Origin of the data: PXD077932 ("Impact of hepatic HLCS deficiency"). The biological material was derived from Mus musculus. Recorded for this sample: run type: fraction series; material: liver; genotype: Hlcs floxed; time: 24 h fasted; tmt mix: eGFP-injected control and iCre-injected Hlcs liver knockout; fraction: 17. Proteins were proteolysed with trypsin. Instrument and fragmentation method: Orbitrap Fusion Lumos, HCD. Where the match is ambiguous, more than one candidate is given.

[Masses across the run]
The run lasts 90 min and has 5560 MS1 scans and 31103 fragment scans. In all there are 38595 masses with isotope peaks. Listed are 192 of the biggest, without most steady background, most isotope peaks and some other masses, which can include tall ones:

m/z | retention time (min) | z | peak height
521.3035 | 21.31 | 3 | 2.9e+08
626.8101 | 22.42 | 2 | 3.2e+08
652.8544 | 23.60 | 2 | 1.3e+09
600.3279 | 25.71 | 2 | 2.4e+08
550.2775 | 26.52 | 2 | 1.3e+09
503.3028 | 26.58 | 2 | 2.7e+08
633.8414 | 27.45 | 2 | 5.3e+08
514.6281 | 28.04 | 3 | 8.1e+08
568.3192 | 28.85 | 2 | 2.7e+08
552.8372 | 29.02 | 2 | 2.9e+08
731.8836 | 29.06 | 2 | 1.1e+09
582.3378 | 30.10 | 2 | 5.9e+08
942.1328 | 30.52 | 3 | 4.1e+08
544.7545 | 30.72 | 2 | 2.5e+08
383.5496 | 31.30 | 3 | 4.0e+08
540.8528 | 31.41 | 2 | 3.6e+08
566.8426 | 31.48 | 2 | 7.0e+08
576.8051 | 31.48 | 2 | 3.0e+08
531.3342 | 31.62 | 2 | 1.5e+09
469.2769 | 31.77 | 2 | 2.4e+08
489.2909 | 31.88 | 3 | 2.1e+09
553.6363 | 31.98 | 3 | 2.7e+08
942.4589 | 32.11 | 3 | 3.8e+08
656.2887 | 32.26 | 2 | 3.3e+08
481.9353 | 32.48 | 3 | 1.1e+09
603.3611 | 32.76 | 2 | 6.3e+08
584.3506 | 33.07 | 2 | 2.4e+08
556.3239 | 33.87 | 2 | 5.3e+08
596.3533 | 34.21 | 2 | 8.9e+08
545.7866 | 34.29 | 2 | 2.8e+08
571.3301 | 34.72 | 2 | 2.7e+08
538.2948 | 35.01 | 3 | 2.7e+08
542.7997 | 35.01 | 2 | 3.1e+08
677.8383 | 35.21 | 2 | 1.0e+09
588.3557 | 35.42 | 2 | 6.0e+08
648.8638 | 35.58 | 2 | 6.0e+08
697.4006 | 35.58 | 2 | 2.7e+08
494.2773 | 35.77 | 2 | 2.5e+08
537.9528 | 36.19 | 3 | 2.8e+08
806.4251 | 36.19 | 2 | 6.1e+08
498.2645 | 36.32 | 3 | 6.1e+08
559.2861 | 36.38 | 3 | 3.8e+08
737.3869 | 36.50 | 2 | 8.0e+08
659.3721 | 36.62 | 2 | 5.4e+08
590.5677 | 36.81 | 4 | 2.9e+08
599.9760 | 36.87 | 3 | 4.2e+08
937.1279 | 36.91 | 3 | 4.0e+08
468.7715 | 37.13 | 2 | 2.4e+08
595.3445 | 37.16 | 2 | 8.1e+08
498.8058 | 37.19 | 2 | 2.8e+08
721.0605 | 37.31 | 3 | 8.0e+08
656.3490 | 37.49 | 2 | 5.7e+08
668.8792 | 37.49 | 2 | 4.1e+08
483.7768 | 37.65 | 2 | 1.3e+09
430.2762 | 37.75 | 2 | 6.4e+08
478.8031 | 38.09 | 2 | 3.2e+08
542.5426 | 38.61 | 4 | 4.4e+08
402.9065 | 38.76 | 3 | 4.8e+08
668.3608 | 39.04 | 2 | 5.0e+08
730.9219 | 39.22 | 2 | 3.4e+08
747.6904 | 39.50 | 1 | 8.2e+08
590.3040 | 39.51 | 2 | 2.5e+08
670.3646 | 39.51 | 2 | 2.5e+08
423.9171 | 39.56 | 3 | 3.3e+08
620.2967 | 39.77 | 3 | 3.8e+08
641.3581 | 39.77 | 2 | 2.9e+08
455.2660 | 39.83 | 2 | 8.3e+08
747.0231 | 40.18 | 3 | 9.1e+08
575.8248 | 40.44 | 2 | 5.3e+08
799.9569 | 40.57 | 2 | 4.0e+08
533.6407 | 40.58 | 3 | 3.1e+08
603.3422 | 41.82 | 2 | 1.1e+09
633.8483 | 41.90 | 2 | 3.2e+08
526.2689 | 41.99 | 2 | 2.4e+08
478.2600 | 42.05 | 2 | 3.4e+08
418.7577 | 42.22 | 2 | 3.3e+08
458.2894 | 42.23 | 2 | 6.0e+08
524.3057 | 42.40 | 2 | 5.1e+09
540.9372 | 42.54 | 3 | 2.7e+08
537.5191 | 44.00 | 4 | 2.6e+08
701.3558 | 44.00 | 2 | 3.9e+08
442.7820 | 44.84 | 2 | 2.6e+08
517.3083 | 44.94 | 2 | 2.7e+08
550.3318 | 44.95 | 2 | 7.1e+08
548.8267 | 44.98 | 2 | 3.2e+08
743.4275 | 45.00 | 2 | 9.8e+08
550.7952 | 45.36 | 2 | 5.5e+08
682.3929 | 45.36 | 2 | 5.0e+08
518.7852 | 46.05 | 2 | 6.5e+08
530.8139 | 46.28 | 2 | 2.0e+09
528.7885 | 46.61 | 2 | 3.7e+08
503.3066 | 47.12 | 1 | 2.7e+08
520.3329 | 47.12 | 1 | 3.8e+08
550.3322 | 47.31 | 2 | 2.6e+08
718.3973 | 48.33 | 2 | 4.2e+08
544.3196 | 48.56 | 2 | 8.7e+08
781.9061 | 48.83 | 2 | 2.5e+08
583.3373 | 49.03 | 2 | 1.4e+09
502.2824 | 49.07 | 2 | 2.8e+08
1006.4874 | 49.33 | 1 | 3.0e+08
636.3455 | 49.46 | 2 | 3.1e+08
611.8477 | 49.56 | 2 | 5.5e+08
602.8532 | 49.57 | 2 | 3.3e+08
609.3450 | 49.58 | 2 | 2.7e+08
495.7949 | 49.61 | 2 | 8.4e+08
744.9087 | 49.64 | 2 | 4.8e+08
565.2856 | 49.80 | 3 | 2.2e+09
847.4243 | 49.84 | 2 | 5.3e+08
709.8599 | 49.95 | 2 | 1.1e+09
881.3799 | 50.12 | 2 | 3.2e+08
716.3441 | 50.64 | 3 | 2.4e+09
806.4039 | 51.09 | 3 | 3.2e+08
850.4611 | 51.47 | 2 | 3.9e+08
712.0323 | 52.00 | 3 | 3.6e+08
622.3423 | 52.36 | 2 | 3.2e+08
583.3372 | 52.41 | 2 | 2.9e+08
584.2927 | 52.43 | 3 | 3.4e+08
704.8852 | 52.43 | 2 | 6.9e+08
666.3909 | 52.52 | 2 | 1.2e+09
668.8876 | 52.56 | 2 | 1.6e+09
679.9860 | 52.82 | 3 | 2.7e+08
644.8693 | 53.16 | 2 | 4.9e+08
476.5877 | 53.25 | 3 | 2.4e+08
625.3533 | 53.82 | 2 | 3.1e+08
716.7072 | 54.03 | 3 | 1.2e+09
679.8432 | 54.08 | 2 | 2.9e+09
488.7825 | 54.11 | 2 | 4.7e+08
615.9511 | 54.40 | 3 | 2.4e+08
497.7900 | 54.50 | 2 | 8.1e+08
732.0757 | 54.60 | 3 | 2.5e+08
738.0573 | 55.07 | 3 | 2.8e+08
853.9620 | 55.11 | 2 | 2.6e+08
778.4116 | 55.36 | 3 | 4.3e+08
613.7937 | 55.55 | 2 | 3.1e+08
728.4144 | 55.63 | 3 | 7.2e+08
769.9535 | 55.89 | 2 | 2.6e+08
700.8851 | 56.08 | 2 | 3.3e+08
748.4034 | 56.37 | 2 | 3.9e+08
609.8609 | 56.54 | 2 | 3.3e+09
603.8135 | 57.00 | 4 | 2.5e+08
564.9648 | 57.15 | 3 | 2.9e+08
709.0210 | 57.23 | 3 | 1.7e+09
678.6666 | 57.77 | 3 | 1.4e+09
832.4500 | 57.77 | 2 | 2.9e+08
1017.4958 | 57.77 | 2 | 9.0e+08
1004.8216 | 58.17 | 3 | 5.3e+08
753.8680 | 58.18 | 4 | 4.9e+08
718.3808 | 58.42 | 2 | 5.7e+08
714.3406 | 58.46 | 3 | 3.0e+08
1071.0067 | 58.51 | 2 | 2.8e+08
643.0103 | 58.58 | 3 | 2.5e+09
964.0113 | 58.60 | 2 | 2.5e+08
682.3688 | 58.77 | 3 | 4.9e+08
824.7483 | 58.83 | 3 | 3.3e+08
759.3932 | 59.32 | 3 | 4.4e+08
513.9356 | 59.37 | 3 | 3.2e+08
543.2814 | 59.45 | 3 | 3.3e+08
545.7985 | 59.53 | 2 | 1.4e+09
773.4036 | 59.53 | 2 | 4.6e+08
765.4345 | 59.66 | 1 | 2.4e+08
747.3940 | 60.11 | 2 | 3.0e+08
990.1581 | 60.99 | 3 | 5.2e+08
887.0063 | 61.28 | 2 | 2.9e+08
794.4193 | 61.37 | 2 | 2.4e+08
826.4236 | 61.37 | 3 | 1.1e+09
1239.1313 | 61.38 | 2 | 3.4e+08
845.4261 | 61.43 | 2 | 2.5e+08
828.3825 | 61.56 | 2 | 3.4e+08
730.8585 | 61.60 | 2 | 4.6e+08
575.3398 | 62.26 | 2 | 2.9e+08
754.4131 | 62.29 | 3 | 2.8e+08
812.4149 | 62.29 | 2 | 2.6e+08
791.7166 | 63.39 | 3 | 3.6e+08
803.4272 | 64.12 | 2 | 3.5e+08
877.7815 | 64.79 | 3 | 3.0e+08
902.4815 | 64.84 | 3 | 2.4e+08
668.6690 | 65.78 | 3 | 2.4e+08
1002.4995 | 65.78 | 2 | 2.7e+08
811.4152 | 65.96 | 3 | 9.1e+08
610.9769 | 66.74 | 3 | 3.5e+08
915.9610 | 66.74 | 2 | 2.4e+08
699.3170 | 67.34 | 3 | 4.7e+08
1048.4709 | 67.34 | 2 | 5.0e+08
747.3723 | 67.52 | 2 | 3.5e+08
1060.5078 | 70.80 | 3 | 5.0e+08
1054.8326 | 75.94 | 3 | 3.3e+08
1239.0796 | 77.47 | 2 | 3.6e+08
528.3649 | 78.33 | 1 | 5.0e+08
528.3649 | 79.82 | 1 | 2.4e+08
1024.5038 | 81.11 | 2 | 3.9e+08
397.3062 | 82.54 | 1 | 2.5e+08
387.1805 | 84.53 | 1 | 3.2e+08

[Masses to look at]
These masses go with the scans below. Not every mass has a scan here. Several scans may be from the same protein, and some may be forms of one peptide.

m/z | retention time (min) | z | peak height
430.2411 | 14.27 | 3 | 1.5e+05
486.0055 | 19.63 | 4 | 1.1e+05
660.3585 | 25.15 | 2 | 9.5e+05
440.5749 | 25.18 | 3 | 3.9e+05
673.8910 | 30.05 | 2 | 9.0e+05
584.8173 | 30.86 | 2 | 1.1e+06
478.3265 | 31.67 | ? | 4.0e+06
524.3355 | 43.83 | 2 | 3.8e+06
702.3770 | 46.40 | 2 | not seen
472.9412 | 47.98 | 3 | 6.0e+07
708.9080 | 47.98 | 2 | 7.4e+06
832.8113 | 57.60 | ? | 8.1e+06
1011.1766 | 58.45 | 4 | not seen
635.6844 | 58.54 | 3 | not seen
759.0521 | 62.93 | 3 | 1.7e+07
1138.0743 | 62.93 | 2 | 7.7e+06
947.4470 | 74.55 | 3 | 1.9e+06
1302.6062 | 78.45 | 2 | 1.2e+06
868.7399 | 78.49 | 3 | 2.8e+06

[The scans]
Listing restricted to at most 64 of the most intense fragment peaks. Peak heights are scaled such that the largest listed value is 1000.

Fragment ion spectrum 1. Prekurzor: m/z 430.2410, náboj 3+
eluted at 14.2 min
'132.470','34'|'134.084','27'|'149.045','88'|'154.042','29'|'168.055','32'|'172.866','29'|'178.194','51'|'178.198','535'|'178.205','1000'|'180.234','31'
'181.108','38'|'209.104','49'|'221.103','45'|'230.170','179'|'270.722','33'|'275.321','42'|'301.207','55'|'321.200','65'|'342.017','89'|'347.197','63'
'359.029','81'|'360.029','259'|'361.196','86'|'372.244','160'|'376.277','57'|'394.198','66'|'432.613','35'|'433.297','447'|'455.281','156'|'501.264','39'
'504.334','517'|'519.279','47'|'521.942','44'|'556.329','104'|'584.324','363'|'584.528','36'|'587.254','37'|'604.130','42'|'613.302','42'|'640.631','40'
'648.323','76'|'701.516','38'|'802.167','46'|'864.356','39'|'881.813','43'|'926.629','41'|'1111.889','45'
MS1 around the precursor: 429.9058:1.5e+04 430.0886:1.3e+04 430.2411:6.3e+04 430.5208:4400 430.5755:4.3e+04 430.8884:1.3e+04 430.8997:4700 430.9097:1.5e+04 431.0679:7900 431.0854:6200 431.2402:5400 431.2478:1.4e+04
Peak identities:
m/z 504.334: y3
m/z 433.297: y2
m/z 584.324: b4-CH4SO
m/z 230.170: intact tag
m/z 372.244: b2
m/z 455.281: b3-CH4SO
m/z 648.323: b4
m/z 321.200: y4++
m/z 376.277: y1
m/z 301.207: b1
m/z 519.279: b3
m/z 501.264: b3-H2O
Putative peptide: (tmt)-AAM(ox)EHAGK(tmt)
Assignment confidence: 99%

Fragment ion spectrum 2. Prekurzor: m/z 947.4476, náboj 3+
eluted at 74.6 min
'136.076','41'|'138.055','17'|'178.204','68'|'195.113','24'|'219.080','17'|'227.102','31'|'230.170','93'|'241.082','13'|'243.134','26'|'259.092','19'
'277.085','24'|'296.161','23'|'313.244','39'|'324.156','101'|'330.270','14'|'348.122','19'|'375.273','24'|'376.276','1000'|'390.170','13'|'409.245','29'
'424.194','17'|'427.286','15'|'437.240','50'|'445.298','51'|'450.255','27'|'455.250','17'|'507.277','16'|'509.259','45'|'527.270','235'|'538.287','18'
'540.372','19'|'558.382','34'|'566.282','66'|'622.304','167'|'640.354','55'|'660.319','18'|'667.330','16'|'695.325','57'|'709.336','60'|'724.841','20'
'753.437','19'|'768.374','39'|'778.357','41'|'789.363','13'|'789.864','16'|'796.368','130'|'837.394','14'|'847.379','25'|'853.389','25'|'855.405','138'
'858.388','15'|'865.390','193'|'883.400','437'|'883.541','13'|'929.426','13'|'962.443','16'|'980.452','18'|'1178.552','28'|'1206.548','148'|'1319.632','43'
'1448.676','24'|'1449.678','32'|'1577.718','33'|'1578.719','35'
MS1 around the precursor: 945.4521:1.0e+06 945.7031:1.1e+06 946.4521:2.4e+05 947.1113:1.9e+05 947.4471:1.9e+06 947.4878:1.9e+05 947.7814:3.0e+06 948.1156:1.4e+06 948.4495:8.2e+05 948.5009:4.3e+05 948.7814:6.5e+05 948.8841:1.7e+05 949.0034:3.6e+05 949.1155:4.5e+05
Peak identities:
m/z 376.276: y1
m/z 883.400: b7
m/z 527.270: y2
m/z 865.390: b7-H2O
m/z 622.304: b4
m/z 1206.548: b10
m/z 855.405: a7
m/z 796.368: b6
m/z 324.156: internal PPE
m/z 230.170: intact tag
m/z 566.282: internal PPEIE
m/z 709.336: b5
m/z 695.325: internal PPEIEE
m/z 640.354: y3
m/z 437.240: internal PPEI
m/z 509.259: y2-H2O
m/z 1319.632: b11
m/z 136.076: immonium Y
m/z 778.357: b6-H2O
m/z 768.374: a6
m/z 1578.719: b13 M+1
m/z 1577.718: b13
m/z 1449.678: b12 M+1
m/z 227.102: internal PE
m/z 1178.552: a10
m/z 450.255: b2
m/z 243.134: internal EI
m/z 195.113: internal PP
m/z 277.085: internal M(ox)E
m/z 1448.676: b12
m/z 753.437: y4
m/z 259.092: internal EE
m/z 348.122: internal AM(ox)E
m/z 980.452: b8
m/z 219.080: internal AM(ox)
m/z 507.277: b3
m/z 962.443: b8-H2O
m/z 241.082: internal EE-H2O
m/z 390.170: internal M(ox)EL
Putative peptide: (tmt)-GYGDSSSPPEIEEYAM(ox)ELLC(triox)K(tmt)
Assignment confidence: 90%

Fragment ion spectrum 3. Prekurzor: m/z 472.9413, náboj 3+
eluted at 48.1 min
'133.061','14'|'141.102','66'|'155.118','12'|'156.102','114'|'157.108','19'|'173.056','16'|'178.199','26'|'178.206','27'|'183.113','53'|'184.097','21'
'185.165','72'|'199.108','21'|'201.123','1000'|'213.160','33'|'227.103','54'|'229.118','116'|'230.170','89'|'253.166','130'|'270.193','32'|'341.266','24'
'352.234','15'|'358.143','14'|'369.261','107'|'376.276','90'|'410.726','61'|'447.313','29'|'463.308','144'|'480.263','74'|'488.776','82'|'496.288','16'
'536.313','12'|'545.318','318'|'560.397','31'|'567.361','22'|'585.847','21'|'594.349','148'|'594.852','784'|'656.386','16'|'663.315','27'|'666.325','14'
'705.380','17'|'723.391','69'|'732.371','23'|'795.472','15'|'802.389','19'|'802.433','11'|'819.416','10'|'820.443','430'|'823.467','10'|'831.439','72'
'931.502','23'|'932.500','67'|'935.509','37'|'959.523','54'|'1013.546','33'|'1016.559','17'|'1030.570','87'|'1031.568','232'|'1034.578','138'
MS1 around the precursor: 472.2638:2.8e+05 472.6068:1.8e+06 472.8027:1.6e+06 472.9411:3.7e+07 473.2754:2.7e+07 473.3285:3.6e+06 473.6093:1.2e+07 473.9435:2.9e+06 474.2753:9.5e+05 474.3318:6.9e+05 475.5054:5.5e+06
Peak identities:
m/z 201.123: a2
m/z 594.852: y8++
m/z 820.443: y5
m/z 545.318: y7++
m/z 594.349: y3
m/z 463.308: y2
m/z 229.118: b2
m/z 369.261: internal VLR
m/z 376.276: y1
m/z 230.170: intact tag
m/z 488.776: y6++
m/z 480.263: y6-NH3++
m/z 185.165: internal IV-CO
m/z 723.391: y4
m/z 410.726: y5++
m/z 227.103: internal PE
m/z 959.523: y6-NH3
m/z 213.160: internal IV
m/z 270.193: internal LR
m/z 585.847: y8-H2O++
m/z 199.108: internal PE-CO
m/z 705.380: y4-H2O
m/z 496.288: internal LRPE
m/z 795.472: a7
m/z 358.143: internal PEM
m/z 536.313: y7-H2O++
m/z 802.433: y5-H2O
m/z 823.467: b7
Putative peptide: DIVLRPEMSK(tmt)
Assignment confidence: 99%

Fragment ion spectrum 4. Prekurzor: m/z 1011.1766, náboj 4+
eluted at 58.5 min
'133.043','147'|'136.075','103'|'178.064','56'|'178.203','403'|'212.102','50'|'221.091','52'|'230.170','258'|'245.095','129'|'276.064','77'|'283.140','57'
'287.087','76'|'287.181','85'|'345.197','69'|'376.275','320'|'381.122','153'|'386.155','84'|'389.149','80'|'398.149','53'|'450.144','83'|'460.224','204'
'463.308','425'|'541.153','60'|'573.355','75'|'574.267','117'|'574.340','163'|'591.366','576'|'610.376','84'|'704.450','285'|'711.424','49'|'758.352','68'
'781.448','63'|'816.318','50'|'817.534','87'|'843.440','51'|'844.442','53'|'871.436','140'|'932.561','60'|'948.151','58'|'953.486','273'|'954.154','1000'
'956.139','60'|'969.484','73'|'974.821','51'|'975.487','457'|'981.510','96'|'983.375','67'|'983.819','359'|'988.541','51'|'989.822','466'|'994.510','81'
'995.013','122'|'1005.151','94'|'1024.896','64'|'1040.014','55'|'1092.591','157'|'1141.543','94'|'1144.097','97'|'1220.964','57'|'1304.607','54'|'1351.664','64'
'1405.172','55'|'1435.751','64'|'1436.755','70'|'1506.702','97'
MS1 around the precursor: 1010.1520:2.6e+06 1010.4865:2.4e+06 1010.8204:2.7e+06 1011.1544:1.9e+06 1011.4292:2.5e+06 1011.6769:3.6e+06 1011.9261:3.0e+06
Peak identities:
m/z 591.366: y3
m/z 463.308: y2
m/z 376.275: y1
m/z 704.450: y4
m/z 230.170: intact tag
m/z 574.340: y3-NH3
m/z 1092.591: y7
m/z 381.122: b3
m/z 133.043: immonium C(cam)
m/z 136.075: immonium Y
m/z 817.534: y5
m/z 287.181: y3-H2O++
m/z 389.149: internal C(cam)DL
m/z 573.355: y3-H2O
m/z 932.561: y6
m/z 541.153: b4
m/z 283.140: internal PNA
m/z 221.091: b2
Putative peptide: YGC(cam)C(cam)PM(ox)PNAIC(cam)C(cam)SDHLHC(cam)C(cam)PQDTVC(cam)DLIQSK(tmt)
Assignment confidence: 75%

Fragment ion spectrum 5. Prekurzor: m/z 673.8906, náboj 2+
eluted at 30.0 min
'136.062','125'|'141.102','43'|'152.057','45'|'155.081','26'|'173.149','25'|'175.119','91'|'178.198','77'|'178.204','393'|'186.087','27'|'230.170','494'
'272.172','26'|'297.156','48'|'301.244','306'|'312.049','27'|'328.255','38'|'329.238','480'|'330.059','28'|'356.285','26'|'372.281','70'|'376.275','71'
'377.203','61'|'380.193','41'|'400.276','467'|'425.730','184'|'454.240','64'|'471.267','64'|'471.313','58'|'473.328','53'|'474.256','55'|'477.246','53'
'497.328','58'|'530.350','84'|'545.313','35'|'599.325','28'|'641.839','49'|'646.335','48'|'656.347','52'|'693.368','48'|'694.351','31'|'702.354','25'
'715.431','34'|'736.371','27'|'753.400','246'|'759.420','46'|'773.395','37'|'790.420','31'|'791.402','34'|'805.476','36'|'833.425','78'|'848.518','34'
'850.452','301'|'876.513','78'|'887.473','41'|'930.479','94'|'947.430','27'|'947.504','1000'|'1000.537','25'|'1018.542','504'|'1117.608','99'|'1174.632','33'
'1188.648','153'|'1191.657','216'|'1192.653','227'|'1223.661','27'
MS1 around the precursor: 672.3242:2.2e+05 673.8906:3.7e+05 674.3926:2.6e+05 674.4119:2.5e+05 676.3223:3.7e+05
Peak identities:
m/z 947.504: y11
m/z 1018.542: y12
m/z 230.170: intact tag
m/z 329.238: b1
m/z 400.276: b2
m/z 301.244: a1
m/z 850.452: y10
m/z 753.400: y9
m/z 425.730: y10++
m/z 930.479: y11-NH3
m/z 175.119: y1
m/z 876.513: b8
m/z 833.425: y10-NH3
m/z 372.281: a2
m/z 454.240: y5-NH3
m/z 471.267: y5
m/z 377.203: y9++
m/z 497.328: b3
m/z 474.256: y11++
m/z 477.246: internal PPPGGA
m/z 656.347: y8
m/z 297.156: internal APGA
m/z 380.193: internal PPGGA
m/z 805.476: b7
m/z 848.518: a8
m/z 599.325: y7
m/z 736.371: y9-NH3
m/z 186.087: internal GGA
m/z 155.081: internal PG
Putative peptide: (tmt)-VAPPPGGAPGAAR
Assignment confidence: 99%
Another precursor seems to contribute: (tmt)-SQGSGLSSGGAGEGQGPK(tmt), 3+, precursor 673.69. Ions: y1 376.275, y2 473.328, y3 530.350, b5 646.335, y5 715.431, b6 759.420

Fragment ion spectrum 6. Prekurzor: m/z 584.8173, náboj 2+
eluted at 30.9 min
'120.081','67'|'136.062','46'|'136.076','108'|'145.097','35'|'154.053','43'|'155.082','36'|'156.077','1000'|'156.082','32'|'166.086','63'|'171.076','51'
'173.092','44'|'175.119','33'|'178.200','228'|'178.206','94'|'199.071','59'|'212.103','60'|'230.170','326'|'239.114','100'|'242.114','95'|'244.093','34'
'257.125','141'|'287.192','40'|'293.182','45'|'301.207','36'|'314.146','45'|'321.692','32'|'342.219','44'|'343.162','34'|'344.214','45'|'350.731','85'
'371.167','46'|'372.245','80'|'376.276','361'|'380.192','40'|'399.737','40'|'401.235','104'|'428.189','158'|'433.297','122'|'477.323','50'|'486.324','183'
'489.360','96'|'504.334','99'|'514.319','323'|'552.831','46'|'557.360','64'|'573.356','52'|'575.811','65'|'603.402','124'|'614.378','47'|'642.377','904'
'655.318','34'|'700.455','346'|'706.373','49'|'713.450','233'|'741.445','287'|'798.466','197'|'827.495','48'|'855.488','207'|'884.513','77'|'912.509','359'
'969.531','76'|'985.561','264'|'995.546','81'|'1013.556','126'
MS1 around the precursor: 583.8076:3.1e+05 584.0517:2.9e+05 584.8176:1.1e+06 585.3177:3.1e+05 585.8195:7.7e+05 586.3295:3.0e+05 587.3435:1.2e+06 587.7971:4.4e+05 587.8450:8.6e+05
Peak identities:
m/z 156.077: y1
m/z 642.377: b6
m/z 912.509: b10
m/z 230.170: intact tag
m/z 514.319: b4
m/z 741.445: b7
m/z 985.561: a11
m/z 713.450: a7
m/z 855.488: b9
m/z 798.466: b8
m/z 486.324: a4
m/z 428.189: y5
m/z 257.125: y2
m/z 1013.556: b11
m/z 401.235: b3
m/z 239.114: y2-H2O
m/z 995.546: b11-H2O
m/z 884.513: a10
m/z 575.811: parent-H2O++
m/z 827.495: a9
m/z 371.167: y4
m/z 314.146: y3
m/z 344.214: b2
m/z 287.192: b1
m/z 655.318: y8
Putative peptide: (tmt)-GGGLAGVGGGTH
Assignment confidence: 99%

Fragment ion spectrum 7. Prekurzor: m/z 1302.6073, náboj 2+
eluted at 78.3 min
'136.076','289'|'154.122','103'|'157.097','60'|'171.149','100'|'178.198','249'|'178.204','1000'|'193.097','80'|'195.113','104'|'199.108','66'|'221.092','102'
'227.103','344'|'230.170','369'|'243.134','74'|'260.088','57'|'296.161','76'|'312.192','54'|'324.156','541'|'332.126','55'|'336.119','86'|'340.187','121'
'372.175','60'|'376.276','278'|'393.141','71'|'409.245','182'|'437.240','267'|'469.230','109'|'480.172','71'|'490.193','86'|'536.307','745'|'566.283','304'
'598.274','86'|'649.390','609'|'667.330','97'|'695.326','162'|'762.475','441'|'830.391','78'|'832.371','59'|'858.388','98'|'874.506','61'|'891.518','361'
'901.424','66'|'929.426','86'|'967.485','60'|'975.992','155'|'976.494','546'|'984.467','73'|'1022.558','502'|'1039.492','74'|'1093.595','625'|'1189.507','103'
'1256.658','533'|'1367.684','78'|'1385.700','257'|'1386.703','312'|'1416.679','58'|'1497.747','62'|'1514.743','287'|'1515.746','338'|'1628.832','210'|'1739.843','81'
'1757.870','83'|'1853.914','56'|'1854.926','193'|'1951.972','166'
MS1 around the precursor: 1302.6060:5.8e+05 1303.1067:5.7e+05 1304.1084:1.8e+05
Peak identities:
m/z 536.307: y2
m/z 1093.595: y7
m/z 649.390: y3
m/z 324.156: internal PPE
m/z 1256.658: y8
m/z 1022.558: y6
m/z 762.475: y4
m/z 230.170: intact tag
m/z 891.518: y5
m/z 227.103: internal PE
m/z 1515.746: y10 M+1
m/z 1386.703: y9 M+1
m/z 566.283: internal PPEIE
m/z 136.076: immonium Y
m/z 1514.743: y10
m/z 376.276: y1
m/z 437.240: internal PPEI
m/z 1385.700: y9
m/z 695.326: internal PPEIEE
m/z 975.992: y14++
m/z 340.187: internal PEI
m/z 469.230: internal PEIE
m/z 195.113: internal PP
m/z 221.092: b2
m/z 598.274: internal PEIEE
m/z 336.119: internal YGD
m/z 1739.843: y12-NH3
m/z 193.097: a2
m/z 1367.684: y9-H2O
m/z 243.134: internal EI
m/z 393.141: b4
m/z 480.172: b5
m/z 199.108: internal PE-CO
m/z 967.485: y14-NH3++
m/z 372.175: internal EIE
m/z 260.088: internal GDS
m/z 1853.914: y13
m/z 332.126: internal AME
Putative peptide: GYGDSSSPPEIEEYAMELLC(cam)K(tmt)
Assignment confidence: 99%

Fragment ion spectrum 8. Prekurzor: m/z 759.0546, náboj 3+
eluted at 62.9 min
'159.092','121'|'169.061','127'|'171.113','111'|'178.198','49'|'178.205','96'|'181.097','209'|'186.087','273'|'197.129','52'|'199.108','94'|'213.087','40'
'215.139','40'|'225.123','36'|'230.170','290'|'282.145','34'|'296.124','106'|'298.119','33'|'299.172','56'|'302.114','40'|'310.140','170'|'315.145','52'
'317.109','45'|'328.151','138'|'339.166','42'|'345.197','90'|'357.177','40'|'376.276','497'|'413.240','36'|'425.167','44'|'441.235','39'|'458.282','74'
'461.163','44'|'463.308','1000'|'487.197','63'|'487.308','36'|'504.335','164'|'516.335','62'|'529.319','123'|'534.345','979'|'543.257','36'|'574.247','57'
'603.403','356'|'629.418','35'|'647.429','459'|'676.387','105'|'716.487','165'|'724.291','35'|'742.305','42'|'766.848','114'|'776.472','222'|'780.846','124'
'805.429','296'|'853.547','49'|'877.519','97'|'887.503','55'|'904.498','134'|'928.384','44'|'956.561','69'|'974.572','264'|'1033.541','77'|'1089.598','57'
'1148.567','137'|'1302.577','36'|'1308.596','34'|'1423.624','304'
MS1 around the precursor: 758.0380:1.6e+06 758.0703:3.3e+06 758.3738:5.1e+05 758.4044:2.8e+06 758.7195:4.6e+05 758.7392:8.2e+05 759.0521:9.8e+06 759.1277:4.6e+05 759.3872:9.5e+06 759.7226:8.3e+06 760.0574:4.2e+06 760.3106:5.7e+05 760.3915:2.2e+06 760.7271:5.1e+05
Peak identities:
m/z 463.308: y2
m/z 534.345: y3
m/z 376.276: y1
m/z 647.429: y4
m/z 230.170: intact tag
m/z 186.087: b2
m/z 974.572: y7
m/z 776.472: y5
m/z 181.097: internal PT-H2O
m/z 310.140: internal PTE-H2O
m/z 328.151: internal PTE
m/z 169.061: b2-NH3
m/z 159.092: immonium W
m/z 171.113: internal LG
m/z 877.519: y6
m/z 199.108: internal PT
m/z 956.561: y7-H2O
m/z 516.335: y3-H2O
m/z 1089.598: y8
m/z 299.172: b3
m/z 315.145: internal WQ
m/z 317.109: internal SND
m/z 928.384: b9-NH3
m/z 339.166: b4-NH3
m/z 742.305: b8-NH3
m/z 213.087: internal DP
m/z 302.114: internal DW
m/z 357.177: internal QLD
m/z 441.235: internal PTEL
m/z 543.257: internal DWQL
m/z 629.418: y4-H2O
m/z 282.145: b3-NH3
Putative peptide: GQLGSSNDWQLDPTELASK(tmt)
Assignment confidence: 99%

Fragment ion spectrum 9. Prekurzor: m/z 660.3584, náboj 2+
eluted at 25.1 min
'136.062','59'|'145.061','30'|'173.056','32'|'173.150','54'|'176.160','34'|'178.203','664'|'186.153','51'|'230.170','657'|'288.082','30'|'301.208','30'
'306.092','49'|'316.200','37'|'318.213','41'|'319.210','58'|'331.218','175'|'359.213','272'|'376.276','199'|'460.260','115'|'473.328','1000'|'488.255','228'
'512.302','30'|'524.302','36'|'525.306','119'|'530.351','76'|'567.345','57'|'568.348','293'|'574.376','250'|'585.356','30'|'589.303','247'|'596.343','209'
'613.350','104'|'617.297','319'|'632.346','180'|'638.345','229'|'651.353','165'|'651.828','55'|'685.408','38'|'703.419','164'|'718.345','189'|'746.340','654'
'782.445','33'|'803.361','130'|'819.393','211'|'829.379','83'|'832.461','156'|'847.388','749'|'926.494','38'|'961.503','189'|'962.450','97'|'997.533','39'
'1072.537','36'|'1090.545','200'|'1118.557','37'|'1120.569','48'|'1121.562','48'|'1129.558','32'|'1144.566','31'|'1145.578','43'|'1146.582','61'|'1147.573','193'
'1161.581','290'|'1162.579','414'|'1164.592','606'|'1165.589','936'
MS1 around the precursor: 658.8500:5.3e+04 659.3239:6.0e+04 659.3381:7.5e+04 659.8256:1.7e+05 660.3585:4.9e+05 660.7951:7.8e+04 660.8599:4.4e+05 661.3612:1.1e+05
Peak identities:
m/z 473.328: y2
m/z 847.388: b5
m/z 230.170: intact tag
m/z 746.340: b4
m/z 617.297: b3
m/z 359.213: b1
m/z 574.376: y3
m/z 589.303: a3
m/z 488.255: b2
m/z 819.393: a5
m/z 376.276: y1
m/z 961.503: y6
m/z 718.345: a4
m/z 331.218: a1
m/z 651.353: parent-H2O++
m/z 703.419: y4
m/z 832.461: y5
m/z 460.260: a2
m/z 829.379: b5-H2O
m/z 685.408: y4-H2O
Putative peptide: (tmt)-EEEETPK(tmt)
Assignment confidence: 99%

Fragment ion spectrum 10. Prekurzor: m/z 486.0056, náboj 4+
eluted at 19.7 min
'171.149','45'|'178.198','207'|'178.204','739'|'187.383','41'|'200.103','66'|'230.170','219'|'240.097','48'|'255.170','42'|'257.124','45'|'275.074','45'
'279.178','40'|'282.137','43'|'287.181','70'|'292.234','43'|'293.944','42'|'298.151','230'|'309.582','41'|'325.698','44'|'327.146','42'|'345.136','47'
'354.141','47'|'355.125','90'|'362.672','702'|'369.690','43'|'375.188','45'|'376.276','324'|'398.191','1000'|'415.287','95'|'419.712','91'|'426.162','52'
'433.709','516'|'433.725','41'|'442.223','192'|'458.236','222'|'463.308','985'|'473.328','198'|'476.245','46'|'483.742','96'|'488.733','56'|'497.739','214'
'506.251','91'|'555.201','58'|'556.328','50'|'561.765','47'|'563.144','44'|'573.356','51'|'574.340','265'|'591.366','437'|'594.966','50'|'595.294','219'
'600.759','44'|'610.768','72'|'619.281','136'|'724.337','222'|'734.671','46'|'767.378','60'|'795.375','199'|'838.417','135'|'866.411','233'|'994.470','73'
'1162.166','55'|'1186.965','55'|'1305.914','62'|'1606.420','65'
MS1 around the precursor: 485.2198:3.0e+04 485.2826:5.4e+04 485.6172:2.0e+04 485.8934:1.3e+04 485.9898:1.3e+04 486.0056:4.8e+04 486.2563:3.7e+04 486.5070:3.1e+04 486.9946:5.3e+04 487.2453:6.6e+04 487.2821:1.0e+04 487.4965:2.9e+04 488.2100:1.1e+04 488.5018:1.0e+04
Peak identities:
m/z 398.191: b7++
m/z 463.308: y2
m/z 362.672: b6++
m/z 433.709: b8++
m/z 591.366: y3
m/z 376.276: y1
m/z 574.340: y3-NH3
m/z 866.411: b8
m/z 298.151: b5++
m/z 458.236: b4
m/z 724.337: b6
m/z 230.170: intact tag
m/z 595.294: b5
m/z 497.739: b9++
m/z 795.375: b7
m/z 619.281: b11++
m/z 838.417: a8
m/z 994.470: b9
m/z 610.768: b11-NH3++
m/z 287.181: y3-H2O++
m/z 200.103: internal AQ
m/z 767.378: a7
m/z 488.733: b9-H2O++
m/z 573.356: y3-H2O
m/z 561.765: b10++
m/z 257.124: internal QQ
Putative peptide: RTAEHEAAQQDLQSK(tmt)
Assignment confidence: 99%

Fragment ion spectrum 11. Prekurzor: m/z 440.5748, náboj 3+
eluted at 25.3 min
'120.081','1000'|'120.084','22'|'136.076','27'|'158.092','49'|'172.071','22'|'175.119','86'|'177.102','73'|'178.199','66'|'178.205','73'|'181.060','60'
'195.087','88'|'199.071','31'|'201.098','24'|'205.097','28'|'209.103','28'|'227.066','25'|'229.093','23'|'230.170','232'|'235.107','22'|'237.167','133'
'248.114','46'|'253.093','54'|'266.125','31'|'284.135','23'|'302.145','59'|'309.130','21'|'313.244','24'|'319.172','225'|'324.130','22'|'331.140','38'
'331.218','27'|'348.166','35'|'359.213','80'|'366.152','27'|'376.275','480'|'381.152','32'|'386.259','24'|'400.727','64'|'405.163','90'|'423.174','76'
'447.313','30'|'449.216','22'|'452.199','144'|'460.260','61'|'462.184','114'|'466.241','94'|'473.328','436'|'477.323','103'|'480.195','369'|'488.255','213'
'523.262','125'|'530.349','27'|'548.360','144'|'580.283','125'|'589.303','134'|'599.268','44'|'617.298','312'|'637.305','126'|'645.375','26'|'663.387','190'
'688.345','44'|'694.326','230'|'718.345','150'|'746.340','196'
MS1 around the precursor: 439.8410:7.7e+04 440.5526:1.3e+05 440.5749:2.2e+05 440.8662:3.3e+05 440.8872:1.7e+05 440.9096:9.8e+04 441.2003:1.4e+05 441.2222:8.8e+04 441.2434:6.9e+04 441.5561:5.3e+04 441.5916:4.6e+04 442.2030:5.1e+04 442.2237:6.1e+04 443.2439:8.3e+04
The same neutral mass as scan 9, in a different charge state and at about the same time. Shared peaks include scan 9's b1, b2, b3, b4, y1 and y2.
Peak identities:
m/z 376.275: y1
m/z 473.328: y2
m/z 617.298: b3
m/z 230.170: intact tag
m/z 488.255: b2
m/z 746.340: b4
m/z 718.345: a4
m/z 589.303: a3
m/z 237.167: y2++
m/z 359.213: b1
m/z 460.260: a2
m/z 331.218: a1
Putative peptide: (tmt)-EEEETPK(tmt)
Assignment confidence: 95%

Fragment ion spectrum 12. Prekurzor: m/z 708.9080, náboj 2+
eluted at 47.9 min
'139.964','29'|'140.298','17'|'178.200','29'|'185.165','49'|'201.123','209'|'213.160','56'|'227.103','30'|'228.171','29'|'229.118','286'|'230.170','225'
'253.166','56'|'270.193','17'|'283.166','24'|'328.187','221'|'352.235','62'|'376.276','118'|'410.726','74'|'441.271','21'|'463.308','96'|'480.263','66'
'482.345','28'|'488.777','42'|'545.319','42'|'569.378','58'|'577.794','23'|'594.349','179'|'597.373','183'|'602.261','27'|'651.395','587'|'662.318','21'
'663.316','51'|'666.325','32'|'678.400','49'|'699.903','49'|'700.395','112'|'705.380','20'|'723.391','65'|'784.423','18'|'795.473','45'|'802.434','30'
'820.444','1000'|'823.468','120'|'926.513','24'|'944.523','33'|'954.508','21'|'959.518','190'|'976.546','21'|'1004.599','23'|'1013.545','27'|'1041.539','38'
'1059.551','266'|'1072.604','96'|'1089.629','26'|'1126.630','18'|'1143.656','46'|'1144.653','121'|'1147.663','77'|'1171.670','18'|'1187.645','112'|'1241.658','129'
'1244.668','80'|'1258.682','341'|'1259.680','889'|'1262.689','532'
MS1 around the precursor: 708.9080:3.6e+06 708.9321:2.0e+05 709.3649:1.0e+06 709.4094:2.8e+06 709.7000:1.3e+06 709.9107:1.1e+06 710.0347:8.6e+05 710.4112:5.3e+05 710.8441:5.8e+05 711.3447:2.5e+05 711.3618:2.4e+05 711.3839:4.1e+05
Same neutral mass as scan 3, in a different charge state and at about the same time. The peaks in common include that scan's y1, y2, y3, y4, y5, y5++, y6++ and y7++.
Peak identities:
m/z 820.444: y5
m/z 651.395: y9++
m/z 229.118: b2
m/z 230.170: intact tag
m/z 328.187: b3
m/z 201.123: a2
m/z 959.518: y6-NH3
m/z 597.373: b5
m/z 594.349: y3
m/z 823.468: b7
m/z 376.276: y1
m/z 700.395: parent-NH3++
m/z 463.308: y2
m/z 1072.604: y7-NH3
m/z 410.726: y5++
m/z 480.263: y6-NH3++
m/z 723.391: y4
m/z 569.378: a5
m/z 213.160: internal IV
m/z 699.903: parent-H2O++
m/z 185.165: internal IV-CO
m/z 795.473: a7
m/z 488.777: y6++
m/z 545.319: y7++
m/z 1041.539: b9
m/z 802.434: y5-H2O
m/z 227.103: internal PE
m/z 482.345: internal IVLR
m/z 1013.545: a9
m/z 1089.629: y7
m/z 926.513: a8
m/z 976.546: y6
m/z 441.271: b4
m/z 954.508: b8
m/z 705.380: y4-H2O
m/z 1171.670: y8-NH3
m/z 270.193: internal LR
Putative peptide: DIVLRPEMSK(tmt)
Assignment confidence: 99%

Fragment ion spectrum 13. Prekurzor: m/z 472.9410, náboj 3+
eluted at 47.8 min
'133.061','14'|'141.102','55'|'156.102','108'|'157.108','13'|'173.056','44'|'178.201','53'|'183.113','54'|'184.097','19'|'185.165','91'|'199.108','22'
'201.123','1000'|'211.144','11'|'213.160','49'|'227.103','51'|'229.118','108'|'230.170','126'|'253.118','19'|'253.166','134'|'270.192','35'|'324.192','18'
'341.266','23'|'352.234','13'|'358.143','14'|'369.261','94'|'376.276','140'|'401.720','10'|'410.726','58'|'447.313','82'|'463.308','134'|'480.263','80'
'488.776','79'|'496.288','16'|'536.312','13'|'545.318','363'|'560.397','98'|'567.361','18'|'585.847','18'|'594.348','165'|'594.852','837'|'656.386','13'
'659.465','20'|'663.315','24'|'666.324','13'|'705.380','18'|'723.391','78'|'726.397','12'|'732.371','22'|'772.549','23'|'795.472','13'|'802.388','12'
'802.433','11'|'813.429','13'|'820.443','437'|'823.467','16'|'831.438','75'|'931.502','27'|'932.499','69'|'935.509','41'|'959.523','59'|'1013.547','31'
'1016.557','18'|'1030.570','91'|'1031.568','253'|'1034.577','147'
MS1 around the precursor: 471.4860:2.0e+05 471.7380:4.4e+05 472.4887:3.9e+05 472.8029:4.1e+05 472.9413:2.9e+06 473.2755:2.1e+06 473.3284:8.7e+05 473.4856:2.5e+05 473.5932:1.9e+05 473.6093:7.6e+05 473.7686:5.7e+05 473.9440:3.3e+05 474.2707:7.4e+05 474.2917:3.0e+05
The same neutral mass as scan 12, in a different charge state and at about the same time. Recurring here: scan 12's y1, y2, y3, y4, y5, y5++, y6++ and y7++.
Peak identities:
m/z 201.123: a2
m/z 594.852: y8++
m/z 820.443: y5
m/z 545.318: y7++
m/z 594.348: y3
m/z 376.276: y1
m/z 463.308: y2
m/z 230.170: intact tag
m/z 229.118: b2
m/z 369.261: internal VLR
m/z 185.165: internal IV-CO
m/z 480.263: y6-NH3++
m/z 488.776: y6++
m/z 723.391: y4
m/z 959.523: y6-NH3
m/z 410.726: y5++
m/z 227.103: internal PE
m/z 213.160: internal IV
m/z 270.192: internal LR
m/z 199.108: internal PE-CO
m/z 585.847: y8-H2O++
m/z 705.380: y4-H2O
m/z 823.467: b7
m/z 496.288: internal LRPE
m/z 358.143: internal PEM
m/z 795.472: a7
m/z 536.312: y7-H2O++
m/z 802.433: y5-H2O
m/z 401.720: y5-H2O++
Putative peptide: DIVLRPEMSK(tmt)
Assignment confidence: 99%

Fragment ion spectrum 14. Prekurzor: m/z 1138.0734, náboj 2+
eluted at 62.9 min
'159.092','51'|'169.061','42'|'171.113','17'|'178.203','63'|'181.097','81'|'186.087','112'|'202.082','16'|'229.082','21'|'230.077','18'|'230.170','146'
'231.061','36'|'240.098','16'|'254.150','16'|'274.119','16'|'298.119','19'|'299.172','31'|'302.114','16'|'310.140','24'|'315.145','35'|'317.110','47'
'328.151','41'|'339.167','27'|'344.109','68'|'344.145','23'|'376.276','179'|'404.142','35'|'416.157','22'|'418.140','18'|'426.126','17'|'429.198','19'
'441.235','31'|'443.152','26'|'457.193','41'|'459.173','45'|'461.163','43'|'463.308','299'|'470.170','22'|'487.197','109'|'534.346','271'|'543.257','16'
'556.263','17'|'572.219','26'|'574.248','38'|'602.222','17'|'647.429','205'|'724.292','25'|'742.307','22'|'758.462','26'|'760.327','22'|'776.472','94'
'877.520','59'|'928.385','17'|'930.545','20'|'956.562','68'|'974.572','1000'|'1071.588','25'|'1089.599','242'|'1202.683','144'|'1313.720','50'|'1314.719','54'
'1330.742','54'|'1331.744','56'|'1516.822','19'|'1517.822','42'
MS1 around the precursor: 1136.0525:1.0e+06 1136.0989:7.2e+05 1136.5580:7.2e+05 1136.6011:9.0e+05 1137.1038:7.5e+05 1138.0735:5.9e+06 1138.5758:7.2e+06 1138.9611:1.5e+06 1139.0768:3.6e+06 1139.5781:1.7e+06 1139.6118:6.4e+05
The same neutral mass as scan 8, at another charge and at about the same time. Recurring here: that scan's y1, y2, y3, y4, y5, y6, y7 and y8.
Peak identities:
m/z 974.572: y7
m/z 463.308: y2
m/z 534.346: y3
m/z 1089.599: y8
m/z 647.429: y4
m/z 376.276: y1
m/z 230.170: intact tag
m/z 1202.683: y9
m/z 186.087: b2
m/z 776.472: y5
m/z 956.562: y7-H2O
m/z 877.520: y6
m/z 1331.744: y10 M+1
m/z 1314.719: y10-NH3 M+1
m/z 1330.742: y10
m/z 159.092: immonium W
m/z 1313.720: y10-NH3
m/z 317.110: internal SND
m/z 169.061: b2-NH3
m/z 328.151: internal PTE
m/z 315.145: internal WQ
m/z 404.142: internal SSND
m/z 441.235: internal PTEL
m/z 299.172: b3
m/z 339.167: b4-NH3
m/z 758.462: y5-H2O
m/z 1071.588: y8-H2O
m/z 310.140: internal PTE-H2O
m/z 416.157: internal NDW
m/z 742.307: b8-NH3
m/z 1516.822: y11
m/z 230.077: internal ND
m/z 171.113: internal LG
m/z 928.385: b9-NH3
m/z 202.082: internal SN
m/z 302.114: internal DW
m/z 274.119: internal DW-CO
m/z 543.257: internal DWQL
Putative peptide: GQLGSSNDWQLDPTELASK(tmt)
Assignment confidence: 99%

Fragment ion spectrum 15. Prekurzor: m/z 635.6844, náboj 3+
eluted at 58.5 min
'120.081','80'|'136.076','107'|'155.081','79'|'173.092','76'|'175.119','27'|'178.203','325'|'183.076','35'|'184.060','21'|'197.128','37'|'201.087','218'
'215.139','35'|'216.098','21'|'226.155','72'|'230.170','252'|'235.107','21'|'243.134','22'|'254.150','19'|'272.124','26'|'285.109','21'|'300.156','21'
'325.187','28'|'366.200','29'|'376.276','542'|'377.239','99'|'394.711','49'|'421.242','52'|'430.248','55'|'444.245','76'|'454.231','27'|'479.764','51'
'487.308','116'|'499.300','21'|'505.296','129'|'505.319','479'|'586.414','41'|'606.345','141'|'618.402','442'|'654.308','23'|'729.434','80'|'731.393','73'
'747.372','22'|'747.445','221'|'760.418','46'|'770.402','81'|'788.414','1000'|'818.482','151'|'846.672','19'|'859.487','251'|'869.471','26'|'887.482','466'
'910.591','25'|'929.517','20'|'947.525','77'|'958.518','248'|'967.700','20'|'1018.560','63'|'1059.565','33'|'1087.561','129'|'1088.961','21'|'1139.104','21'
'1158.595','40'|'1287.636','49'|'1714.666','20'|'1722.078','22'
Peak identities:
m/z 788.414: b5
m/z 376.276: y1
m/z 505.319: y2
m/z 887.482: b6
m/z 618.402: y3
m/z 230.170: intact tag
m/z 859.487: a6
m/z 958.518: b7
m/z 747.445: y4
m/z 201.087: internal AE
m/z 818.482: y5
m/z 606.345: a3
m/z 1087.561: b8
m/z 505.296: b2
m/z 487.308: y2-H2O
m/z 377.239: b1
m/z 770.402: b5-H2O
m/z 729.434: y4-H2O
m/z 120.081: immonium F
m/z 155.081: internal PG
m/z 947.525: y6
m/z 173.092: internal AE-CO
m/z 731.393: b4
m/z 1018.560: y7
m/z 1287.636: b10
m/z 760.418: a5
m/z 1158.595: b9
m/z 183.076: internal AE-H2O
m/z 215.139: internal EL-CO
m/z 1059.565: a8
m/z 325.187: internal PGVA
m/z 454.231: internal PGVAE
m/z 272.124: internal AEA
m/z 869.471: b6-H2O
m/z 243.134: internal EL
m/z 300.156: internal VAE
m/z 929.517: y6-H2O
m/z 254.150: internal PGV
Putative peptide: (tmt)-FQEPGVAEAELEK(tmt)
Assignment confidence: 99%

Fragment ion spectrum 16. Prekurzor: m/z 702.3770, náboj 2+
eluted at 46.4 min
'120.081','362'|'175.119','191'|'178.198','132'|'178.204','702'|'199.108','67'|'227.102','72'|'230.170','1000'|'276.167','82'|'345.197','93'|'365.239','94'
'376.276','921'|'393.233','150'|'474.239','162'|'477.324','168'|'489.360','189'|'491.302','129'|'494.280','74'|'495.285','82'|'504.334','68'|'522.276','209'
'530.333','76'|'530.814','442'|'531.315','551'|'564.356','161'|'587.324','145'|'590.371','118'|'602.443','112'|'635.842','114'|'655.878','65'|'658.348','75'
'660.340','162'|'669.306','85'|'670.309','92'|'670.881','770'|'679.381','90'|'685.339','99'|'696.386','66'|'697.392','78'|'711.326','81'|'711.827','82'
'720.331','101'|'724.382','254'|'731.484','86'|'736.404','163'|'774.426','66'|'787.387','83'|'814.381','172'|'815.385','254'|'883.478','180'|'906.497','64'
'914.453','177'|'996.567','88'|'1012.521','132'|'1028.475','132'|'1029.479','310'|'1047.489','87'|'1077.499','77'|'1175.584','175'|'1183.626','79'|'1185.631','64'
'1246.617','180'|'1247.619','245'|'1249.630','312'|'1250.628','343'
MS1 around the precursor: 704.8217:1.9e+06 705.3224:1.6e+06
Peak identities:
m/z 230.170: intact tag
m/z 376.276: y1
m/z 522.276: b2
m/z 814.381: b4
m/z 393.233: b1
m/z 1028.475: b6
m/z 491.302: y2
m/z 590.371: y3
m/z 685.339: b3
m/z 365.239: a1
m/z 494.280: a2
Putative peptide: (tmt)-YEYEVDK(tmt)
Assignment confidence: 99%

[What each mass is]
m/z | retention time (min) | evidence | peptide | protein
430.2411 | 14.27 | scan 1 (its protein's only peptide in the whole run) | (tmt)-AAM(ox)EHAGK(tmt) | Glyctk (rests on one peptide)
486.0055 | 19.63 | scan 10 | RTAEHEAAQQDLQSK(tmt) | Ktn1
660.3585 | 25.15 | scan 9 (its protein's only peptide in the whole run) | (tmt)-EEEETPK(tmt) | Cpsf1 (or a close relative) (rests on one peptide)
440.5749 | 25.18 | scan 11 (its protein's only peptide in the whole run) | (tmt)-EEEETPK(tmt) | Cpsf1 (or a close relative) (rests on one peptide)
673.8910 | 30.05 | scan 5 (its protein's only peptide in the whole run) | (tmt)-VAPPPGGAPGAAR | Egln1 (rests on one peptide)
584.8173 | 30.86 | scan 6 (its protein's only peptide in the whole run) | (tmt)-GGGLAGVGGGTH | Tmem102 (rests on one peptide)
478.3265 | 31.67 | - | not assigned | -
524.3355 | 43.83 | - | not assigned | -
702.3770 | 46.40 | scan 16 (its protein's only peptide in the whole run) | (tmt)-YEYEVDK(tmt) | Ergic2 (rests on one peptide)
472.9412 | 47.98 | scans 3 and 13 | DIVLRPEMSK(tmt) | Ephx2
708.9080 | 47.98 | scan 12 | DIVLRPEMSK(tmt) | Ephx2
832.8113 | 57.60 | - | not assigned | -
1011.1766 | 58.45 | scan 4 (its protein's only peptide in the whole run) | YGC(cam)C(cam)PM(ox)PNAIC(cam)C(cam)SDHLHC(cam)C(cam)PQDTVC(cam)DLIQSK(tmt) (uncertain) | Grn, if the peptide is right (rests on one peptide)
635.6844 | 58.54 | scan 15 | (tmt)-FQEPGVAEAELEK(tmt) | Ephx2
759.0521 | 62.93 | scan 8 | GQLGSSNDWQLDPTELASK(tmt) | Kyat1
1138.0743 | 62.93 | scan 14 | GQLGSSNDWQLDPTELASK(tmt) | Kyat1
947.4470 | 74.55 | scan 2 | (tmt)-GYGDSSSPPEIEEYAM(ox)ELLC(triox)K(tmt) | Ephx2
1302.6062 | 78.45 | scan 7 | GYGDSSSPPEIEEYAMELLC(cam)K(tmt) | Ephx2
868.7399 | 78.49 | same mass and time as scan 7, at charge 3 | GYGDSSSPPEIEEYAMELLC(cam)K(tmt) | Ephx2

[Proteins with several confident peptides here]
- Scans 2, 3, 7, 12, 13 and 15: 3 peptides of Bifunctional epoxide hydrolase 2 (Ephx2, P34914). These scans cover residues 293-313, 385-397 and 495-504 of its 554 residues.